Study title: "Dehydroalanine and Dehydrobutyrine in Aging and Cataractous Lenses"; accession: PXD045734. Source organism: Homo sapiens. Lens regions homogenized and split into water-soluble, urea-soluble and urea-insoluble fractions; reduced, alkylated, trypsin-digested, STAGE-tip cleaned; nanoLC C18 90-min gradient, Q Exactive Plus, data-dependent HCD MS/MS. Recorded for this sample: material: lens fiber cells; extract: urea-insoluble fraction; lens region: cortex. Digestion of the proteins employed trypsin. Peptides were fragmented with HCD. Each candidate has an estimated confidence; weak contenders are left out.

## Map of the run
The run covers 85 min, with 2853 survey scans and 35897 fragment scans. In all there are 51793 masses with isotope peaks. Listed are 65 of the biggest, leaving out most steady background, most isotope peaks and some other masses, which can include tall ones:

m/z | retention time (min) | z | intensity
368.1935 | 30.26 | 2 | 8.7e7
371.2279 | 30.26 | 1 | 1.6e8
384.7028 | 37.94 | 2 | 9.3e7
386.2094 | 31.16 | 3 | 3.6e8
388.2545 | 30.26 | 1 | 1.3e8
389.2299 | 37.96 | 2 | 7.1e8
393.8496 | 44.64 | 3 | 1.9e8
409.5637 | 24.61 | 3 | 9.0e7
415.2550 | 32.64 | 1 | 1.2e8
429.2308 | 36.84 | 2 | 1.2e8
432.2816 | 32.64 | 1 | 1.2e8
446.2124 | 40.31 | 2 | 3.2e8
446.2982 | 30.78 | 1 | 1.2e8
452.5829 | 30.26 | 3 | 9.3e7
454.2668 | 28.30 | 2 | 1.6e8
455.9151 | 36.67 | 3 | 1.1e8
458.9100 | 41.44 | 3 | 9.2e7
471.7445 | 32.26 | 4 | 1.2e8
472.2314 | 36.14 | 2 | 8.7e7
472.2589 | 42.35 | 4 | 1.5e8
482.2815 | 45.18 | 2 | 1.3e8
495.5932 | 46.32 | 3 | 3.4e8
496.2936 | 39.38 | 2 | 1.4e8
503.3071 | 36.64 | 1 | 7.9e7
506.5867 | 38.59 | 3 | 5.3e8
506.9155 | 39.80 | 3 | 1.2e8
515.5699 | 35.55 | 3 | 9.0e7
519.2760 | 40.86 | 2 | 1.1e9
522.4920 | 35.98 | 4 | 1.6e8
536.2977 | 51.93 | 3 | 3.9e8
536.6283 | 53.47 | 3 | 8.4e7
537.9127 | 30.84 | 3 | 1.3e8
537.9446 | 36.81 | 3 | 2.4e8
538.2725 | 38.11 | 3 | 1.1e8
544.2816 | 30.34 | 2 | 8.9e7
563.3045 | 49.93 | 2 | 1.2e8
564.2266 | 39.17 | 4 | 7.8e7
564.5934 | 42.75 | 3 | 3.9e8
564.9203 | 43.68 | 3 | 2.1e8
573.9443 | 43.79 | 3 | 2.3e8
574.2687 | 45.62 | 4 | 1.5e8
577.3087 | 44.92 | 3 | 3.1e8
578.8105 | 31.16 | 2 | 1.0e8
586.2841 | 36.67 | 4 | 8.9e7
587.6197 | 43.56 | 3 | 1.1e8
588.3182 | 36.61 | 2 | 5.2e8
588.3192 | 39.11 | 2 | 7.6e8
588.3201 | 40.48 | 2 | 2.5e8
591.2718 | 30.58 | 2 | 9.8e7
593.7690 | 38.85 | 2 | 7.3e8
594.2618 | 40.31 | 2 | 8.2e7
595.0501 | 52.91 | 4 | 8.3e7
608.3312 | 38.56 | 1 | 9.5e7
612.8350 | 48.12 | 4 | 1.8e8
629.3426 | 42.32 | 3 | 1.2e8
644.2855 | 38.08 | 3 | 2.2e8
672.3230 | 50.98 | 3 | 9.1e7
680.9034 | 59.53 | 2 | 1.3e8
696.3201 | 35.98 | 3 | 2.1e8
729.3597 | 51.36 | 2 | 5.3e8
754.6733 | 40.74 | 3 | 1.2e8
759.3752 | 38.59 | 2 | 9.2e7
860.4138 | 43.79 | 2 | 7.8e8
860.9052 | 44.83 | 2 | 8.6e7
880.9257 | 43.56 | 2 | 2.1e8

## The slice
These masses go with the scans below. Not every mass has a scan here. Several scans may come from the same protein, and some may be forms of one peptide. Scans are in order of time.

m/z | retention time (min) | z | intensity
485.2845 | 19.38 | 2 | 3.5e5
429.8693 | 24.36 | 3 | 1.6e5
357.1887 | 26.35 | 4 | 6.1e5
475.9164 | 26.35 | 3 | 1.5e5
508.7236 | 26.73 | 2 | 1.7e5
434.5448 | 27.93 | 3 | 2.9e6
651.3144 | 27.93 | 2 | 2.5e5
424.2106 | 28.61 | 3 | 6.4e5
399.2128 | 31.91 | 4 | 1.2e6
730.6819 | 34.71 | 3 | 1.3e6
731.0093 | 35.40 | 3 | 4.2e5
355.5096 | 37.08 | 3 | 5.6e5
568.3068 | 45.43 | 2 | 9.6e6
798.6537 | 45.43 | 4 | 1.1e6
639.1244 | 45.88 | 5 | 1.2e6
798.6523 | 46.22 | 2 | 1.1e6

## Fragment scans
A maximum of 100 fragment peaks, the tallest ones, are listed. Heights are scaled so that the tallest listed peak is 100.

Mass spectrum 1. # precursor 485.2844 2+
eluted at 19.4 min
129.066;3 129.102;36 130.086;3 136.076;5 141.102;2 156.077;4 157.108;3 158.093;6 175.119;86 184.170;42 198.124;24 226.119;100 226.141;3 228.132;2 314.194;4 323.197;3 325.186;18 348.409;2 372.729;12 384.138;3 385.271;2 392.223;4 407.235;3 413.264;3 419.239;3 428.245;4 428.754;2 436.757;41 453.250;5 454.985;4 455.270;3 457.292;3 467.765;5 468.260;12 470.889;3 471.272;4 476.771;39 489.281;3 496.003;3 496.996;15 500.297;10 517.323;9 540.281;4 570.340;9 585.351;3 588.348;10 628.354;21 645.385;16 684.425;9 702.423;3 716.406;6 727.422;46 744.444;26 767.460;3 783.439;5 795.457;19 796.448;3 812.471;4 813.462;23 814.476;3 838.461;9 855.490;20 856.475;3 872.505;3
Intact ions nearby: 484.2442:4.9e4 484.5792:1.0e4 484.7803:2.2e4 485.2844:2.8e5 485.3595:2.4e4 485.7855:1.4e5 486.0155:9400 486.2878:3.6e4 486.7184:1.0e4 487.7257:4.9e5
Labelled peaks: 157.108 = y1-H2O, 158.093 = y1-NH3, 175.119 = y1, 198.124 = a2, 226.119 = b2, 314.194 = y2-NH3, 323.197 = y5++, 325.186 = b3, 372.729 = y6++, 413.264 = y3-NH3, 428.245 = y7-NH3++, 436.757 = y7++, 453.250 = b4, 471.272 = internal QSVR, 476.771 = parent-NH3++, 500.297 = y4-NH3, 517.323 = y4, 540.281 = b5, 628.354 = y5-NH3, 645.385 = y5, 727.422 = y6-NH3, 744.444 = y6, 767.460 = a7, 795.457 = b7, 855.490 = y7-NH3, 872.505 = y7
Hits:
1. PQVQSVRR (prob. 0.99)
Protein: Beta-crystallin B2 (CRYBB2, P43320)

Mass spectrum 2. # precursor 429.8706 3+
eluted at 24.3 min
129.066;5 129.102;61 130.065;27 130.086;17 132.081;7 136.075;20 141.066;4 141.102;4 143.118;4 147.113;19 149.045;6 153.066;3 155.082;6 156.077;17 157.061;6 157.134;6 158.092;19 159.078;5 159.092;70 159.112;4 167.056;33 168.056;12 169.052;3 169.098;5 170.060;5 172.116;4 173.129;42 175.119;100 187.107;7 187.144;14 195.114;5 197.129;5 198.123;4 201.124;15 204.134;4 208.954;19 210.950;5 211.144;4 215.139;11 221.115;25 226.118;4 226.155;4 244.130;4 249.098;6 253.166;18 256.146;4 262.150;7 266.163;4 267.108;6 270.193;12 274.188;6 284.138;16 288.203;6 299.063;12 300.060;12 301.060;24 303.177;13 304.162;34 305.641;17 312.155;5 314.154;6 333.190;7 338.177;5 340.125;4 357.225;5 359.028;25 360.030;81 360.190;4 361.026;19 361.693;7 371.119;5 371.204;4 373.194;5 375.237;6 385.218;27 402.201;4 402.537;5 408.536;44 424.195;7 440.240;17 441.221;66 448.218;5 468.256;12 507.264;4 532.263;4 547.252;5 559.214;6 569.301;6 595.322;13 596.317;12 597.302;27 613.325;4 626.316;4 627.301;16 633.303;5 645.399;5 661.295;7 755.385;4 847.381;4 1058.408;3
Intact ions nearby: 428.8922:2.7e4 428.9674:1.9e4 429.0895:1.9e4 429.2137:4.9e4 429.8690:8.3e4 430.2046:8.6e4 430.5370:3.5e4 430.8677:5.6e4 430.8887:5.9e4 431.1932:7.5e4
Labelled peaks: 158.092 = y1-NH3, 159.092 = imm. W, 175.119 = y1, 221.115 = y3++, 253.166 = b2-NH3, 270.193 = b2, 304.162 = y2, 305.641 = y4-NH3++, 314.154 = y4++, 357.225 = a3, 385.218 = b3, 408.536 = parent-CH4SO+++, 424.195 = b6++, 441.221 = y3, 468.256 = b4-CH4SO, 597.302 = b5-CH4SO, 627.301 = y4, 633.303 = a5, 661.295 = b5, 847.381 = b6
Hits:
1. IRDM(ox)Q(deam)WHQ(deam)R (prob. 0.99)
Protein: Beta-crystallin B2 (CRYBB2, P43320)

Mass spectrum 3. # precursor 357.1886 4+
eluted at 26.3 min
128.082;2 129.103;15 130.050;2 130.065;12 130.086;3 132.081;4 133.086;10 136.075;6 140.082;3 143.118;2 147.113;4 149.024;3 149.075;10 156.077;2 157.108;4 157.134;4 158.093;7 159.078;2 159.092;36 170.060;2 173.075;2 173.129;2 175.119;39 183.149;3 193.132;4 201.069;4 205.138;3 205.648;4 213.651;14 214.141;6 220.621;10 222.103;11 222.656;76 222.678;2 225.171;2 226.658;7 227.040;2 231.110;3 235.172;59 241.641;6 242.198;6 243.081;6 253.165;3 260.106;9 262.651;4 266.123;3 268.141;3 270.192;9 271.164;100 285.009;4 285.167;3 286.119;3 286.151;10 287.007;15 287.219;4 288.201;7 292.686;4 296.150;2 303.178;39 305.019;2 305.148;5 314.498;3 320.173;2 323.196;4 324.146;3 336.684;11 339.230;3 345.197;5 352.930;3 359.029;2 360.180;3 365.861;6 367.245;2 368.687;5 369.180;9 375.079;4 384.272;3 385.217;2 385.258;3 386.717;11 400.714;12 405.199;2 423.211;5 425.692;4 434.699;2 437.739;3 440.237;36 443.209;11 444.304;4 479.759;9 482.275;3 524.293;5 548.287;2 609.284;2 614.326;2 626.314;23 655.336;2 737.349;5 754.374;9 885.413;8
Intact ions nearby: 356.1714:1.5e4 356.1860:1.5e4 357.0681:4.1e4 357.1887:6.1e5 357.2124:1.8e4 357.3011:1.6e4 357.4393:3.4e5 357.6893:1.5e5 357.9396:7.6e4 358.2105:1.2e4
Labelled peaks: 157.108 = y1-H2O, 158.093 = y1-NH3, 159.092 = imm. W, 175.119 = y1, 205.138 = b3-NH3++, 213.651 = b3++, 220.621 = y3++, 242.198 = a2, 253.165 = b2-NH3, 260.106 = internal MQ, 262.651 = b4-NH3++, 266.123 = internal HQ, 270.192 = b2, 271.164 = b4++, 285.167 = y2-H2O, 286.151 = y2-NH3, 296.150 = internal WH-CO, 303.178 = y2, 305.148 = y4-NH3++, 324.146 = internal WH, 336.684 = b5++, 352.930 = parent-NH3++++, 369.180 = y5-NH3++, 385.217 = internal IRD, 400.714 = b6++, 423.211 = y3-NH3, 434.699 = y6-NH3++, 440.237 = y3, 443.209 = y6++, 524.293 = b4-NH3, 609.284 = y4-NH3, 626.314 = y4, 655.336 = b5-NH3, 737.349 = y5-NH3, 754.374 = y5, 885.413 = y6
Hits:
1. RIRDMQWHQR (prob. 0.99)
Protein: Beta-crystallin B2 (CRYBB2, P43320)

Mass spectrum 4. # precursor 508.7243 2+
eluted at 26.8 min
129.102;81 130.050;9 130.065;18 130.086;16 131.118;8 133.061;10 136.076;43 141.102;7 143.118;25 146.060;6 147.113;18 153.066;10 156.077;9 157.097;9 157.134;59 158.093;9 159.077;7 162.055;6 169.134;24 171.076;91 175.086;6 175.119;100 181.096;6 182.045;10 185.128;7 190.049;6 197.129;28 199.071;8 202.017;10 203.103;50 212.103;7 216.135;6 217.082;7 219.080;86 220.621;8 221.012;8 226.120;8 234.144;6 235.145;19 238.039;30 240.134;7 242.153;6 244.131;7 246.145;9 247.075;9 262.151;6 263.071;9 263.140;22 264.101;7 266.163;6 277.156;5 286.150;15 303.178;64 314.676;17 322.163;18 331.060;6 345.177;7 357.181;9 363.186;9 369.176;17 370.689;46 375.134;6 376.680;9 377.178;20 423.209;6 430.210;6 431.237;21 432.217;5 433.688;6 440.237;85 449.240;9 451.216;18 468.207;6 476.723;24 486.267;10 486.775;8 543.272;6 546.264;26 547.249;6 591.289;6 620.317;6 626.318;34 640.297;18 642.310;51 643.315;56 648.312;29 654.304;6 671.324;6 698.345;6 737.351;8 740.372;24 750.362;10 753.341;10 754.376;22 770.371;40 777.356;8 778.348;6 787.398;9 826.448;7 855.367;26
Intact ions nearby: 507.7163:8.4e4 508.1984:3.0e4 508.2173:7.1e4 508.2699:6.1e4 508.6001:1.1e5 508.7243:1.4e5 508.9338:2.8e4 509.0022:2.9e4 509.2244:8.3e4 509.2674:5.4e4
Relative to scan 3, this peptide measures about 409.29 Da lighter. The peaks in common include scan 3's y1, y2 and y3.
Labelled peaks: 158.093 = y1-NH3, 175.119 = y1, 219.080 = a2, 247.075 = b2, 286.150 = y2-NH3, 303.178 = y2, 375.134 = b3, 377.178 = y5-NH3++, 423.209 = y3-NH3, 440.237 = y3, 642.310 = y4, 753.341 = y5-NH3, 770.371 = y5
Hits:
1. DMQW(ox)HQR (prob. 0.70)
2. DM(ox)QWHQR (prob. 0.05)
The fragments leave the site open.
Protein: Beta-crystallin B2 (CRYBB2, P43320), if the peptide is right

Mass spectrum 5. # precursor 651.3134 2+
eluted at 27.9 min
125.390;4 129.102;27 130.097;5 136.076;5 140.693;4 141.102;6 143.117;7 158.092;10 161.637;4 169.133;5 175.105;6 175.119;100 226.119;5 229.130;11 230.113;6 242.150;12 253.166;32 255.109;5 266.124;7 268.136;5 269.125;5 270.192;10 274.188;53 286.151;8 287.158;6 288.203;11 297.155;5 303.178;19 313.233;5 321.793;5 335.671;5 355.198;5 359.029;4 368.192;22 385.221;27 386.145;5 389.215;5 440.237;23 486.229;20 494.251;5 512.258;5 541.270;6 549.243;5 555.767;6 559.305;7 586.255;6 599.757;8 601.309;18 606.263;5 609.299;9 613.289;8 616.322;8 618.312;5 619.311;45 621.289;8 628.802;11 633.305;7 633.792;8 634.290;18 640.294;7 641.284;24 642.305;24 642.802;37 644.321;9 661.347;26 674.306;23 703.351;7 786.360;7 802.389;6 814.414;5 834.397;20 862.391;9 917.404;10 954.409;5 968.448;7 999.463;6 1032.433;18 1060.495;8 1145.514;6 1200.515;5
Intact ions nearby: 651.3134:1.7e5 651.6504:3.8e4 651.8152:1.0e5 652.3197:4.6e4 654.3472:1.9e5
Relative to scan 3, this peptide measures about 124.11 Da lighter. Recurring here: that scan's y1, y2 and y3.
Labelled peaks: 158.092 = y1-NH3, 175.119 = y1, 253.166 = b2-NH3, 266.124 = internal HQ, 270.192 = b2, 286.151 = y2-NH3, 303.178 = y2, 368.192 = b3-NH3, 385.221 = b3, 440.237 = y3, 586.255 = y8-NH3++, 616.322 = a5, 640.294 = y4-H2O, 641.284 = y4-NH3, 642.305 = parent-H2O++, 642.802 = parent-NH3++, 644.321 = b5, 786.360 = y5, 834.397 = a6, 862.391 = b6, 917.404 = y6, 1032.433 = y7
Hits:
1. IRDMQW(diox)HQR (prob. 0.90)
Protein: Beta-crystallin B2 (CRYBB2, P43320)

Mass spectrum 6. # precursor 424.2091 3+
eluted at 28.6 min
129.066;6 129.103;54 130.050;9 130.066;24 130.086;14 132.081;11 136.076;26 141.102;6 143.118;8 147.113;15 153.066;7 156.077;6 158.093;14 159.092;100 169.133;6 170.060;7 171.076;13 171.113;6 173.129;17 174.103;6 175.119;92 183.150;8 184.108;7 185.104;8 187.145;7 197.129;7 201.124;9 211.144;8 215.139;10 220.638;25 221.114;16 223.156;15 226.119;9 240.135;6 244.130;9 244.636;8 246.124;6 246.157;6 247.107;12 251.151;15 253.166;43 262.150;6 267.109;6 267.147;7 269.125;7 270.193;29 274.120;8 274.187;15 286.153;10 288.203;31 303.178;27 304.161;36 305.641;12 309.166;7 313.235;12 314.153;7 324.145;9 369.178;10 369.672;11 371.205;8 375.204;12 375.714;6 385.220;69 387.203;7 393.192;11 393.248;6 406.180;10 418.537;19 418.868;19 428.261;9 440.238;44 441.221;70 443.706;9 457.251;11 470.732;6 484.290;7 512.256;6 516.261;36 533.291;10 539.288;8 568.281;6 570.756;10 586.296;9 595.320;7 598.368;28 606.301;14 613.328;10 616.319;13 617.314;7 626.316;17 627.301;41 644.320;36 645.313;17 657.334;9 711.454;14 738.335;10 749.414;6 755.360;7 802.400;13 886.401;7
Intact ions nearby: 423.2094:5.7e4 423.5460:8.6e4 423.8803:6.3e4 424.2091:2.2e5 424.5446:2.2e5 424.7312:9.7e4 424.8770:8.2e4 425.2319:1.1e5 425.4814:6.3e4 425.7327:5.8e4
Relative to scan 2, the neutral mass is about 16.98 Da lighter. Shared peaks include scan 2's b2, b3, y1, y2, y3, y3++, y4 and y4++. Shifted by that mass: that scan's b5 to 644.320.
Labelled peaks: 158.093 = y1-NH3, 159.092 = imm. W, 175.119 = y1, 184.108 = b3-H2O++, 221.114 = y3++, 253.166 = b2-NH3, 267.109 = internal HQ(deam), 270.193 = b2, 286.153 = y2-H2O, 304.161 = y2, 305.641 = y4-NH3++, 314.153 = y4++, 324.145 = internal WH, 369.672 = y5-NH3++, 385.220 = b3, 418.537 = parent-NH3+++, 418.868 = parent-NH3+++ isotope, 441.221 = y3, 443.706 = y6++, 516.261 = b4, 570.756 = y8-NH3++, 627.301 = y4, 644.320 = b5, 738.335 = y5-NH3, 755.360 = y5, 886.401 = y6
Hits:
1. IRDMQWHQ(deam)R (prob. 0.95)
Protein: Beta-crystallin B2 (CRYBB2, P43320)

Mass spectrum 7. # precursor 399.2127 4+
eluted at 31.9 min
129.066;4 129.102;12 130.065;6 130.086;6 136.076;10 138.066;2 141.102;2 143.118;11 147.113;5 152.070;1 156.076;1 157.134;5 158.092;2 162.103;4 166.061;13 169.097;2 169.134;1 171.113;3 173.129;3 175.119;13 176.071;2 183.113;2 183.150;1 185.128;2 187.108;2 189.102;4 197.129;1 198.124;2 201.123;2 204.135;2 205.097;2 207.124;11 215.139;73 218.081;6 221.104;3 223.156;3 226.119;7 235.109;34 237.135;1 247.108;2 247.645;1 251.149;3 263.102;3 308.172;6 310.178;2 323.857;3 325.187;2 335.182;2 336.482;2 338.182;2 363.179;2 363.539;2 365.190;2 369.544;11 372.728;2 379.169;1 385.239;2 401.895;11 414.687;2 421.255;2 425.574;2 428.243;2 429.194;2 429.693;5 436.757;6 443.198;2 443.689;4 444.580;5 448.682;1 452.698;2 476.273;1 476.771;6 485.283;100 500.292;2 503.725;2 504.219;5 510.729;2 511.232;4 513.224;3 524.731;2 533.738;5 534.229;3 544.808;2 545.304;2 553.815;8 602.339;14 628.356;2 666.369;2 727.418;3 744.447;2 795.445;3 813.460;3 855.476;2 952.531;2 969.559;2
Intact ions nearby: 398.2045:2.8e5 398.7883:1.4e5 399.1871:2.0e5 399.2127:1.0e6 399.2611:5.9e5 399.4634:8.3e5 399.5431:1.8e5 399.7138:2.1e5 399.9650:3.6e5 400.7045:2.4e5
Against scan 1, this peptide measures about 624.27 Da heavier. Shared peaks include that scan's y1, y6, y6++ and y7++.
Labelled peaks: 129.066 = internal GA, 141.102 = internal AP-CO, 158.092 = y1-NH3, 169.097 = internal AP, 175.119 = y1, 187.108 = internal SV, 198.124 = internal PQ-CO, 205.097 = internal FG, 226.119 = internal PQ, 235.109 = a2, 263.102 = b2, 323.857 = y8+++, 325.187 = internal PQV, 363.179 = internal HPQ, 369.544 = y9+++, 372.728 = y6++, 401.895 = y10+++, 425.574 = y11+++, 428.243 = y7-NH3++, 436.757 = y7++, 444.580 = y12+++, 476.771 = y8-NH3++, 485.283 = y8++, 500.292 = y4-NH3, 544.808 = y9-H2O++, 545.304 = y9-NH3++, 553.815 = y9++, 602.339 = y10++, 628.356 = y5-NH3, 666.369 = y12++, 727.418 = y6-NH3, 744.447 = y6, 855.476 = y7-NH3, 952.531 = y8-NH3, 969.559 = y8
Hits:
1. DFGAPHPQVQSVRR (prob. 0.99)
Protein: Beta-crystallin B2 (CRYBB2, P43320)

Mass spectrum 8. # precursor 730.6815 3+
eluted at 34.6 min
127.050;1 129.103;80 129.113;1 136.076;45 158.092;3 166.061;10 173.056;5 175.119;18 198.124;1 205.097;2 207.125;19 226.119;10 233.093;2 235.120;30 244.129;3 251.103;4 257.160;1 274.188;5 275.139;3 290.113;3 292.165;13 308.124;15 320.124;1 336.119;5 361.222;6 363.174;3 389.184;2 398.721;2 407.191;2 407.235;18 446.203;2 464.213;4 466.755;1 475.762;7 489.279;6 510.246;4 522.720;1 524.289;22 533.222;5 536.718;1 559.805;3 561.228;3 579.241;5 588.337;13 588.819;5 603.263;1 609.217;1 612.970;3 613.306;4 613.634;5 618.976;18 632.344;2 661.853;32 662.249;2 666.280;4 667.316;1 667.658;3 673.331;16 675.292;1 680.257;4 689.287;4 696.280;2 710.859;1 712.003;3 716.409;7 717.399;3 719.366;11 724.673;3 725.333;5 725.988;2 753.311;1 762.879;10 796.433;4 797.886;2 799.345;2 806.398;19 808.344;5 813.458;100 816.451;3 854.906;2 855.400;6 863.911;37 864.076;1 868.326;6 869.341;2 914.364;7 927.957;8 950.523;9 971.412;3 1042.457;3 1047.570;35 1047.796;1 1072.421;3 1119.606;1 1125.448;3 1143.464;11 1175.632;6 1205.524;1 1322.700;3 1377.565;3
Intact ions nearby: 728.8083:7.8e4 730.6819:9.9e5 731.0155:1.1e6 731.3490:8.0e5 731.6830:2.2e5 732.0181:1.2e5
Labelled peaks: 129.113 = imm. R, 136.076 = imm. Y, 158.092 = y1-NH3, 173.056 = b2, 175.119 = y1, 198.124 = internal PQ-CO, 205.097 = internal FG, 207.125 = internal PH-CO, 226.119 = internal PQ, 235.120 = internal PH, 244.129 = internal KD, 257.160 = y2-NH3, 274.188 = y2, 292.165 = internal YK, 308.124 = a3, 320.124 = internal DFG, 336.119 = b3, 361.222 = y3, 398.721 = y7-NH3++, 407.191 = internal DYK, 407.235 = y7++, 446.203 = b4-H2O, 464.213 = b4, 466.755 = y8-H2O++, 475.762 = y8++, 489.279 = y4, 524.289 = y9++, 536.718 = b10++, 559.805 = y10++, 561.228 = b5-H2O, 579.241 = b5, 588.337 = y5, 618.976 = y17+++, 661.853 = y12++, 666.280 = b6, 673.331 = y18+++, 689.287 = b13++, 710.859 = y13-NH3++, 716.409 = y6, 719.366 = y13++, 724.673 = parent-H2O+++, 753.311 = b7, 762.879 = y14++, 796.433 = y7-NH3, 797.886 = y15-NH3++, 806.398 = y15++, 813.458 = y7, 854.906 = y16-H2O++, 855.400 = y16-NH3++, 863.911 = y16++, 868.326 = b8, 927.957 = y17++, 950.523 = y8, 1047.570 = y9, 1072.421 = b10, 1125.448 = b11-H2O, 1143.464 = b11, 1175.632 = y11, 1322.700 = y12, 1377.565 = b13
Hits:
1. GDYKDSSDFGAPHPQVQSVR (prob. 0.99)
Protein: Beta-crystallin B2 (CRYBB2, P43320)

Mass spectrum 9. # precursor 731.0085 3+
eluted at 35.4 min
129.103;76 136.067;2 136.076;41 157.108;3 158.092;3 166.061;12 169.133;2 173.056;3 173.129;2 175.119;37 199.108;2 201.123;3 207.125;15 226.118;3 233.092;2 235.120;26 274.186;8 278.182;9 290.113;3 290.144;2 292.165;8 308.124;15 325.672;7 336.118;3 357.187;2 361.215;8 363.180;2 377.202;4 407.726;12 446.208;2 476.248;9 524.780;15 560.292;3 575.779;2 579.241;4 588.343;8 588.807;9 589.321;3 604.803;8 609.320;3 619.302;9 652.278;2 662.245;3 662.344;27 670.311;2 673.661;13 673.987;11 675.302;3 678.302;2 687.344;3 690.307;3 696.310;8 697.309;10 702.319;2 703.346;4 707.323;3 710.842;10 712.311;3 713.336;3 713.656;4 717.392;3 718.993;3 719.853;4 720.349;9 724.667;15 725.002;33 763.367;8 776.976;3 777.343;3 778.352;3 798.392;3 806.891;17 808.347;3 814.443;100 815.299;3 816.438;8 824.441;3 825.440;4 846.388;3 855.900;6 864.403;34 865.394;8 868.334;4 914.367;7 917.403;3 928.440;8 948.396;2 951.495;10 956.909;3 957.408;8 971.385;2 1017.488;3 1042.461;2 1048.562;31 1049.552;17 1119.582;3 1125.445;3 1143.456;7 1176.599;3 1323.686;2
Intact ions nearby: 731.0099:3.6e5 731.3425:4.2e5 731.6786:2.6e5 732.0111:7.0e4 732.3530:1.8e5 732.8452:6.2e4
Compared with scan 8, this peptide measures about 0.98 Da heavier. The peaks in common include that scan's b3, b5, b8, b11, y1, y2, y3 and y5. Shifted by that mass, divided by the ion's charge: scan 8's y6 to 717.392, y7 to 814.443, y7++ to 407.726, y8 to 951.495, y8++ to 476.248.
Labelled peaks: 136.076 = imm. Y, 157.108 = y1-H2O, 158.092 = y1-NH3, 173.056 = b2, 175.119 = y1, 207.125 = internal PH-CO, 226.118 = internal GAP, 235.120 = internal PH, 274.186 = y2, 292.165 = internal YK, 308.124 = a3, 336.118 = b3, 361.215 = y3, 407.726 = y7++, 446.208 = b4-H2O, 476.248 = y8++, 524.780 = y9++, 560.292 = y10++, 579.241 = b5, 588.343 = y5, 588.807 = y11++, 619.302 = y17+++, 662.344 = y12++, 710.842 = y13-H2O++, 717.392 = y6, 719.853 = y13++, 725.002 = parent-H2O+++, 763.367 = y14++, 798.392 = y15-NH3++, 806.891 = y15++, 814.443 = y7, 855.900 = y16-NH3++, 864.403 = y16++, 868.334 = b8, 928.440 = y17++, 951.495 = y8, 1048.562 = y9, 1119.582 = y10, 1125.445 = b11-H2O, 1143.456 = b11, 1176.599 = y11, 1323.686 = y12
Hits:
1. GDYKDSSDFGAPHPQ(deam)VQSVR (prob. 0.80)
2. GDYKDSSDFGAPHPQVQ(deam)SVR (prob. 0.15)
The fragments leave the site open.
Protein: Beta-crystallin B2 (CRYBB2, P43320)

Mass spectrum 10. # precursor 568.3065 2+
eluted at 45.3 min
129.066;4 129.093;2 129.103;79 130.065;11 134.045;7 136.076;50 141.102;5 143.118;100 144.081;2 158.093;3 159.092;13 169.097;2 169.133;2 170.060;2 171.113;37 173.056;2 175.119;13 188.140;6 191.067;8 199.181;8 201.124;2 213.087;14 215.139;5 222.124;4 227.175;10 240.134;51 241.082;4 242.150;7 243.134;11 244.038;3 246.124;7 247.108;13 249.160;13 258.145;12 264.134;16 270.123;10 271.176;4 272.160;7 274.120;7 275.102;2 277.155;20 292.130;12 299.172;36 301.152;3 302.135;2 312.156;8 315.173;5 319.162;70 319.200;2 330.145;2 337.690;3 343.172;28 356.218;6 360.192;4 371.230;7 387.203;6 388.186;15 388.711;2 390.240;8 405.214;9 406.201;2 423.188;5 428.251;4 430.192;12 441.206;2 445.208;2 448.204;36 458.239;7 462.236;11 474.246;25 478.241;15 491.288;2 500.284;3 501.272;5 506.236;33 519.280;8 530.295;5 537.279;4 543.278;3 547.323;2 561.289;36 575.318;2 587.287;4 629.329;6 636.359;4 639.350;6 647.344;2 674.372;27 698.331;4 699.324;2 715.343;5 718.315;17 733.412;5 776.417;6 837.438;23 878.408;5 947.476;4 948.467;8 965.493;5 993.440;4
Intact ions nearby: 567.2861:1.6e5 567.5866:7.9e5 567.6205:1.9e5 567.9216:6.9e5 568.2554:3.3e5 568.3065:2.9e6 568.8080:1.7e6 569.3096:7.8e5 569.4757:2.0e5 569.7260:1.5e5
Labelled peaks: 134.045 = y1, 136.076 = imm. Y, 143.118 = a2, 171.113 = b2, 173.056 = y2-H2O, 191.067 = y2, 199.181 = internal LL-CO, 215.139 = internal LE-CO, 227.175 = internal LL, 240.134 = internal EK-H2O, 242.150 = internal LQ, 243.134 = internal LE, 249.160 = internal YL-CO, 258.145 = internal EK, 264.134 = internal QY-CO, 271.176 = a3, 277.155 = internal YL, 292.130 = internal QY, 299.172 = b3, 301.152 = y3-H2O, 302.135 = y3-NH3, 319.162 = y3, 337.690 = y6++, 356.218 = internal LLE, 371.230 = internal LEK, 390.240 = internal YLL, 405.214 = internal LQY, 428.251 = internal LEKG, 430.192 = y4-H2O, 445.208 = b4-NH3, 448.204 = y4, 462.236 = b4, 474.246 = y8-H2O++, 519.280 = internal YLLE, 543.278 = y5-H2O, 547.323 = a5, 561.289 = y5, 575.318 = b5, 674.372 = y6, 837.438 = y7, 947.476 = y8-H2O, 948.467 = y8-NH3, 965.493 = y8
Hits:
1. GLQYLLEKGD (prob. 0.99)
Protein: Beta-crystallin B2 (CRYBB2, P43320)

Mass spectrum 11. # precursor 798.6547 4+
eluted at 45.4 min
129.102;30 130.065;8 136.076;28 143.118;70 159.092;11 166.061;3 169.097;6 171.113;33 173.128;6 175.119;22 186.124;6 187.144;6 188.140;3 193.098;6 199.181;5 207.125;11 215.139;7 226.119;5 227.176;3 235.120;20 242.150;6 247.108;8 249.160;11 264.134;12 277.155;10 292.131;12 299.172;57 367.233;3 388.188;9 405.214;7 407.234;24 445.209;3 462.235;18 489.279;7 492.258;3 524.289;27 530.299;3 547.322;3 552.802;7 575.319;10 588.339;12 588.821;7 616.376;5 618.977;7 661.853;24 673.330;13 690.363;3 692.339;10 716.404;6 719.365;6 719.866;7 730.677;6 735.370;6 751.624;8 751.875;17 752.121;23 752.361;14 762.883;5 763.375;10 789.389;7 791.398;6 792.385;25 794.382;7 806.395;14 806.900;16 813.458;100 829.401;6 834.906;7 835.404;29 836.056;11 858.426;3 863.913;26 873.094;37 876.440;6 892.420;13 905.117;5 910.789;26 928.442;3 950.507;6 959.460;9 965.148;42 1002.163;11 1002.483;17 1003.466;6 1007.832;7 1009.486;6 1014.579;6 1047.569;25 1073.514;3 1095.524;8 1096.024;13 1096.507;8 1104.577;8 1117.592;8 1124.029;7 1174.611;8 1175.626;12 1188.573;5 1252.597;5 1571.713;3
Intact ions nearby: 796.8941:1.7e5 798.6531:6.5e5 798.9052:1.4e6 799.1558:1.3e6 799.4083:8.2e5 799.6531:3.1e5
Labelled peaks: -
Hits: no confident match

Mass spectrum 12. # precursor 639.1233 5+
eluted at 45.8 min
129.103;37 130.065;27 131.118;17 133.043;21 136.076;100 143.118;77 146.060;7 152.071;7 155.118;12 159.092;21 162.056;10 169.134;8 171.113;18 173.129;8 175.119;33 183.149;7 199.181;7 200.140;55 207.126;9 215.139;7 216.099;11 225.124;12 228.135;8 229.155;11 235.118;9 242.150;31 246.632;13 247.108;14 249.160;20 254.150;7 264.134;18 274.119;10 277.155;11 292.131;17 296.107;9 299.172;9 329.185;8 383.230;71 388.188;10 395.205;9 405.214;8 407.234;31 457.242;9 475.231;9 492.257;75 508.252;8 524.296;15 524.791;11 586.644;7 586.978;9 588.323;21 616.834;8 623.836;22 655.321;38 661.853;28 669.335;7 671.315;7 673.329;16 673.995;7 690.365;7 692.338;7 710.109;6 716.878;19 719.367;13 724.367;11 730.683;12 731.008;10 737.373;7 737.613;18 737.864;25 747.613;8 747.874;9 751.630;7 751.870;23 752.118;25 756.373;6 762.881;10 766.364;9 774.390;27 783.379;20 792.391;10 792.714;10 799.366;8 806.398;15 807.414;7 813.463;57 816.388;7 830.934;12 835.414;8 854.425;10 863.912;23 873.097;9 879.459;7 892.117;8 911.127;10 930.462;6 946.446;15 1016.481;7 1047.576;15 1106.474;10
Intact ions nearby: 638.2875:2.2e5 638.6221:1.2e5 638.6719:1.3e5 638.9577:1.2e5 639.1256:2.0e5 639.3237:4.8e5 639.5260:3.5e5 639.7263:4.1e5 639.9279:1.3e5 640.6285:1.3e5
Labelled peaks: 136.076 = imm. Y, 143.118 = a2, 171.113 = b2, 175.119 = y1, 299.172 = b3, 405.214 = internal LQY, 407.234 = y7++, 524.296 = y9++, 588.323 = y11++, 661.853 = y12++, 669.335 = b11++, 673.329 = y18+++, 719.367 = y13++, 730.683 = y20+++, 762.881 = y14++, 792.391 = y21+++, 806.398 = y15++, 813.463 = y7, 863.912 = y16++, 873.097 = y23+++, 1047.576 = y9
Hits:
1. GLQYLLEK(cam)GDYKDSSDFGAPHPQVQSVR (prob. 0.30)
2. GLQYLLEKGDYK(cam)DSSDFGAPHPQVQSVR (prob. 0.25)
3. GLQYLLEKGD(cam)YKDSSDFGAPHPQVQSVR (prob. 0.10)
4. GLQYLLE(cam)KGDYKDSSDFGAPHPQVQSVR (prob. 0.10)
The fragments leave the site open.
Protein: Beta-crystallin B2 (CRYBB2, P43320), if the peptide is right

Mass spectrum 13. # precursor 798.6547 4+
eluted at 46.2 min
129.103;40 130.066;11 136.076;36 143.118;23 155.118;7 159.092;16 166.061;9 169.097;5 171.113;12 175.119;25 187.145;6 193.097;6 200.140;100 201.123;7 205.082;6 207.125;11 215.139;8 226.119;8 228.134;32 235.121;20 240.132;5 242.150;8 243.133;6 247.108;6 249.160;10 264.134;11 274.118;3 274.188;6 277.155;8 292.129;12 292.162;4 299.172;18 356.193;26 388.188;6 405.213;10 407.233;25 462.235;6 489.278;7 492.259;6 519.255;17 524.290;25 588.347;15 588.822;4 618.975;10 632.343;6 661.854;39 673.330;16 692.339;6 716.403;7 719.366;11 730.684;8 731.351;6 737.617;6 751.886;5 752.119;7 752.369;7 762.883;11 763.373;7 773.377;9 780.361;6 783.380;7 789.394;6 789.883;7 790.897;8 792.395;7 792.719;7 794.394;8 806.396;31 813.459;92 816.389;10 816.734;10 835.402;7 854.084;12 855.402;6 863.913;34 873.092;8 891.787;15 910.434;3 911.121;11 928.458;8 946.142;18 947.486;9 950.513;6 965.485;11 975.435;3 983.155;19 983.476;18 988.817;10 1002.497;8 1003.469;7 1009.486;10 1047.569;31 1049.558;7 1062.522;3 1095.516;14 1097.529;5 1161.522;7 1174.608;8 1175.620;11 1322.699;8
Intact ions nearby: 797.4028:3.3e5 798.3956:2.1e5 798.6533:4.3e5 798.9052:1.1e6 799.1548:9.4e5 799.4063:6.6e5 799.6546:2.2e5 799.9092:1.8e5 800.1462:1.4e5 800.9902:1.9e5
Labelled peaks: -
Hits: unidentified

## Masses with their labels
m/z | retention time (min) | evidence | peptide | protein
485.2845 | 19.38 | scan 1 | PQVQSVRR | CRYBB2
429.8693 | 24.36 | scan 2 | IRDM(ox)Q(deam)WHQ(deam)R | CRYBB2
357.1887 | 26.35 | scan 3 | RIRDMQWHQR | CRYBB2
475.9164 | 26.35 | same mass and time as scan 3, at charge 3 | RIRDMQWHQR | CRYBB2
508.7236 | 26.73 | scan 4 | DMQW(ox)HQR (uncertain) | CRYBB2, if the peptide is right
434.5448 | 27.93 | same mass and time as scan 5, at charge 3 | IRDMQW(diox)HQR | CRYBB2
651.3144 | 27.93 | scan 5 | IRDMQW(diox)HQR | CRYBB2
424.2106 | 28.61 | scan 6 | IRDMQWHQ(deam)R | CRYBB2
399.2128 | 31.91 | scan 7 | DFGAPHPQVQSVRR | CRYBB2
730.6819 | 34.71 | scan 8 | GDYKDSSDFGAPHPQVQSVR | CRYBB2
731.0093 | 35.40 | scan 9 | GDYKDSSDFGAPHPQ(deam)VQSVR (site uncertain) | CRYBB2
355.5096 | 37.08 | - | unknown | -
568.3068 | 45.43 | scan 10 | GLQYLLEKGD | CRYBB2
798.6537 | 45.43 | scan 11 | unknown | -
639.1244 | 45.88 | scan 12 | GLQYLLEK(cam)GDYKDSSDFGAPHPQVQSVR (only a guess) | CRYBB2, if the peptide is right
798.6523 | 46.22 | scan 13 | unknown | -

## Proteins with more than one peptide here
- Scans 1, 2, 3, 5, 6, 7, 8, 9 and 10: 6 peptides of Beta-crystallin B2 (CRYBB2, P43320). These scans cover residues 161-198 of its 205 residues. Scans 4 and 12 may belong here too.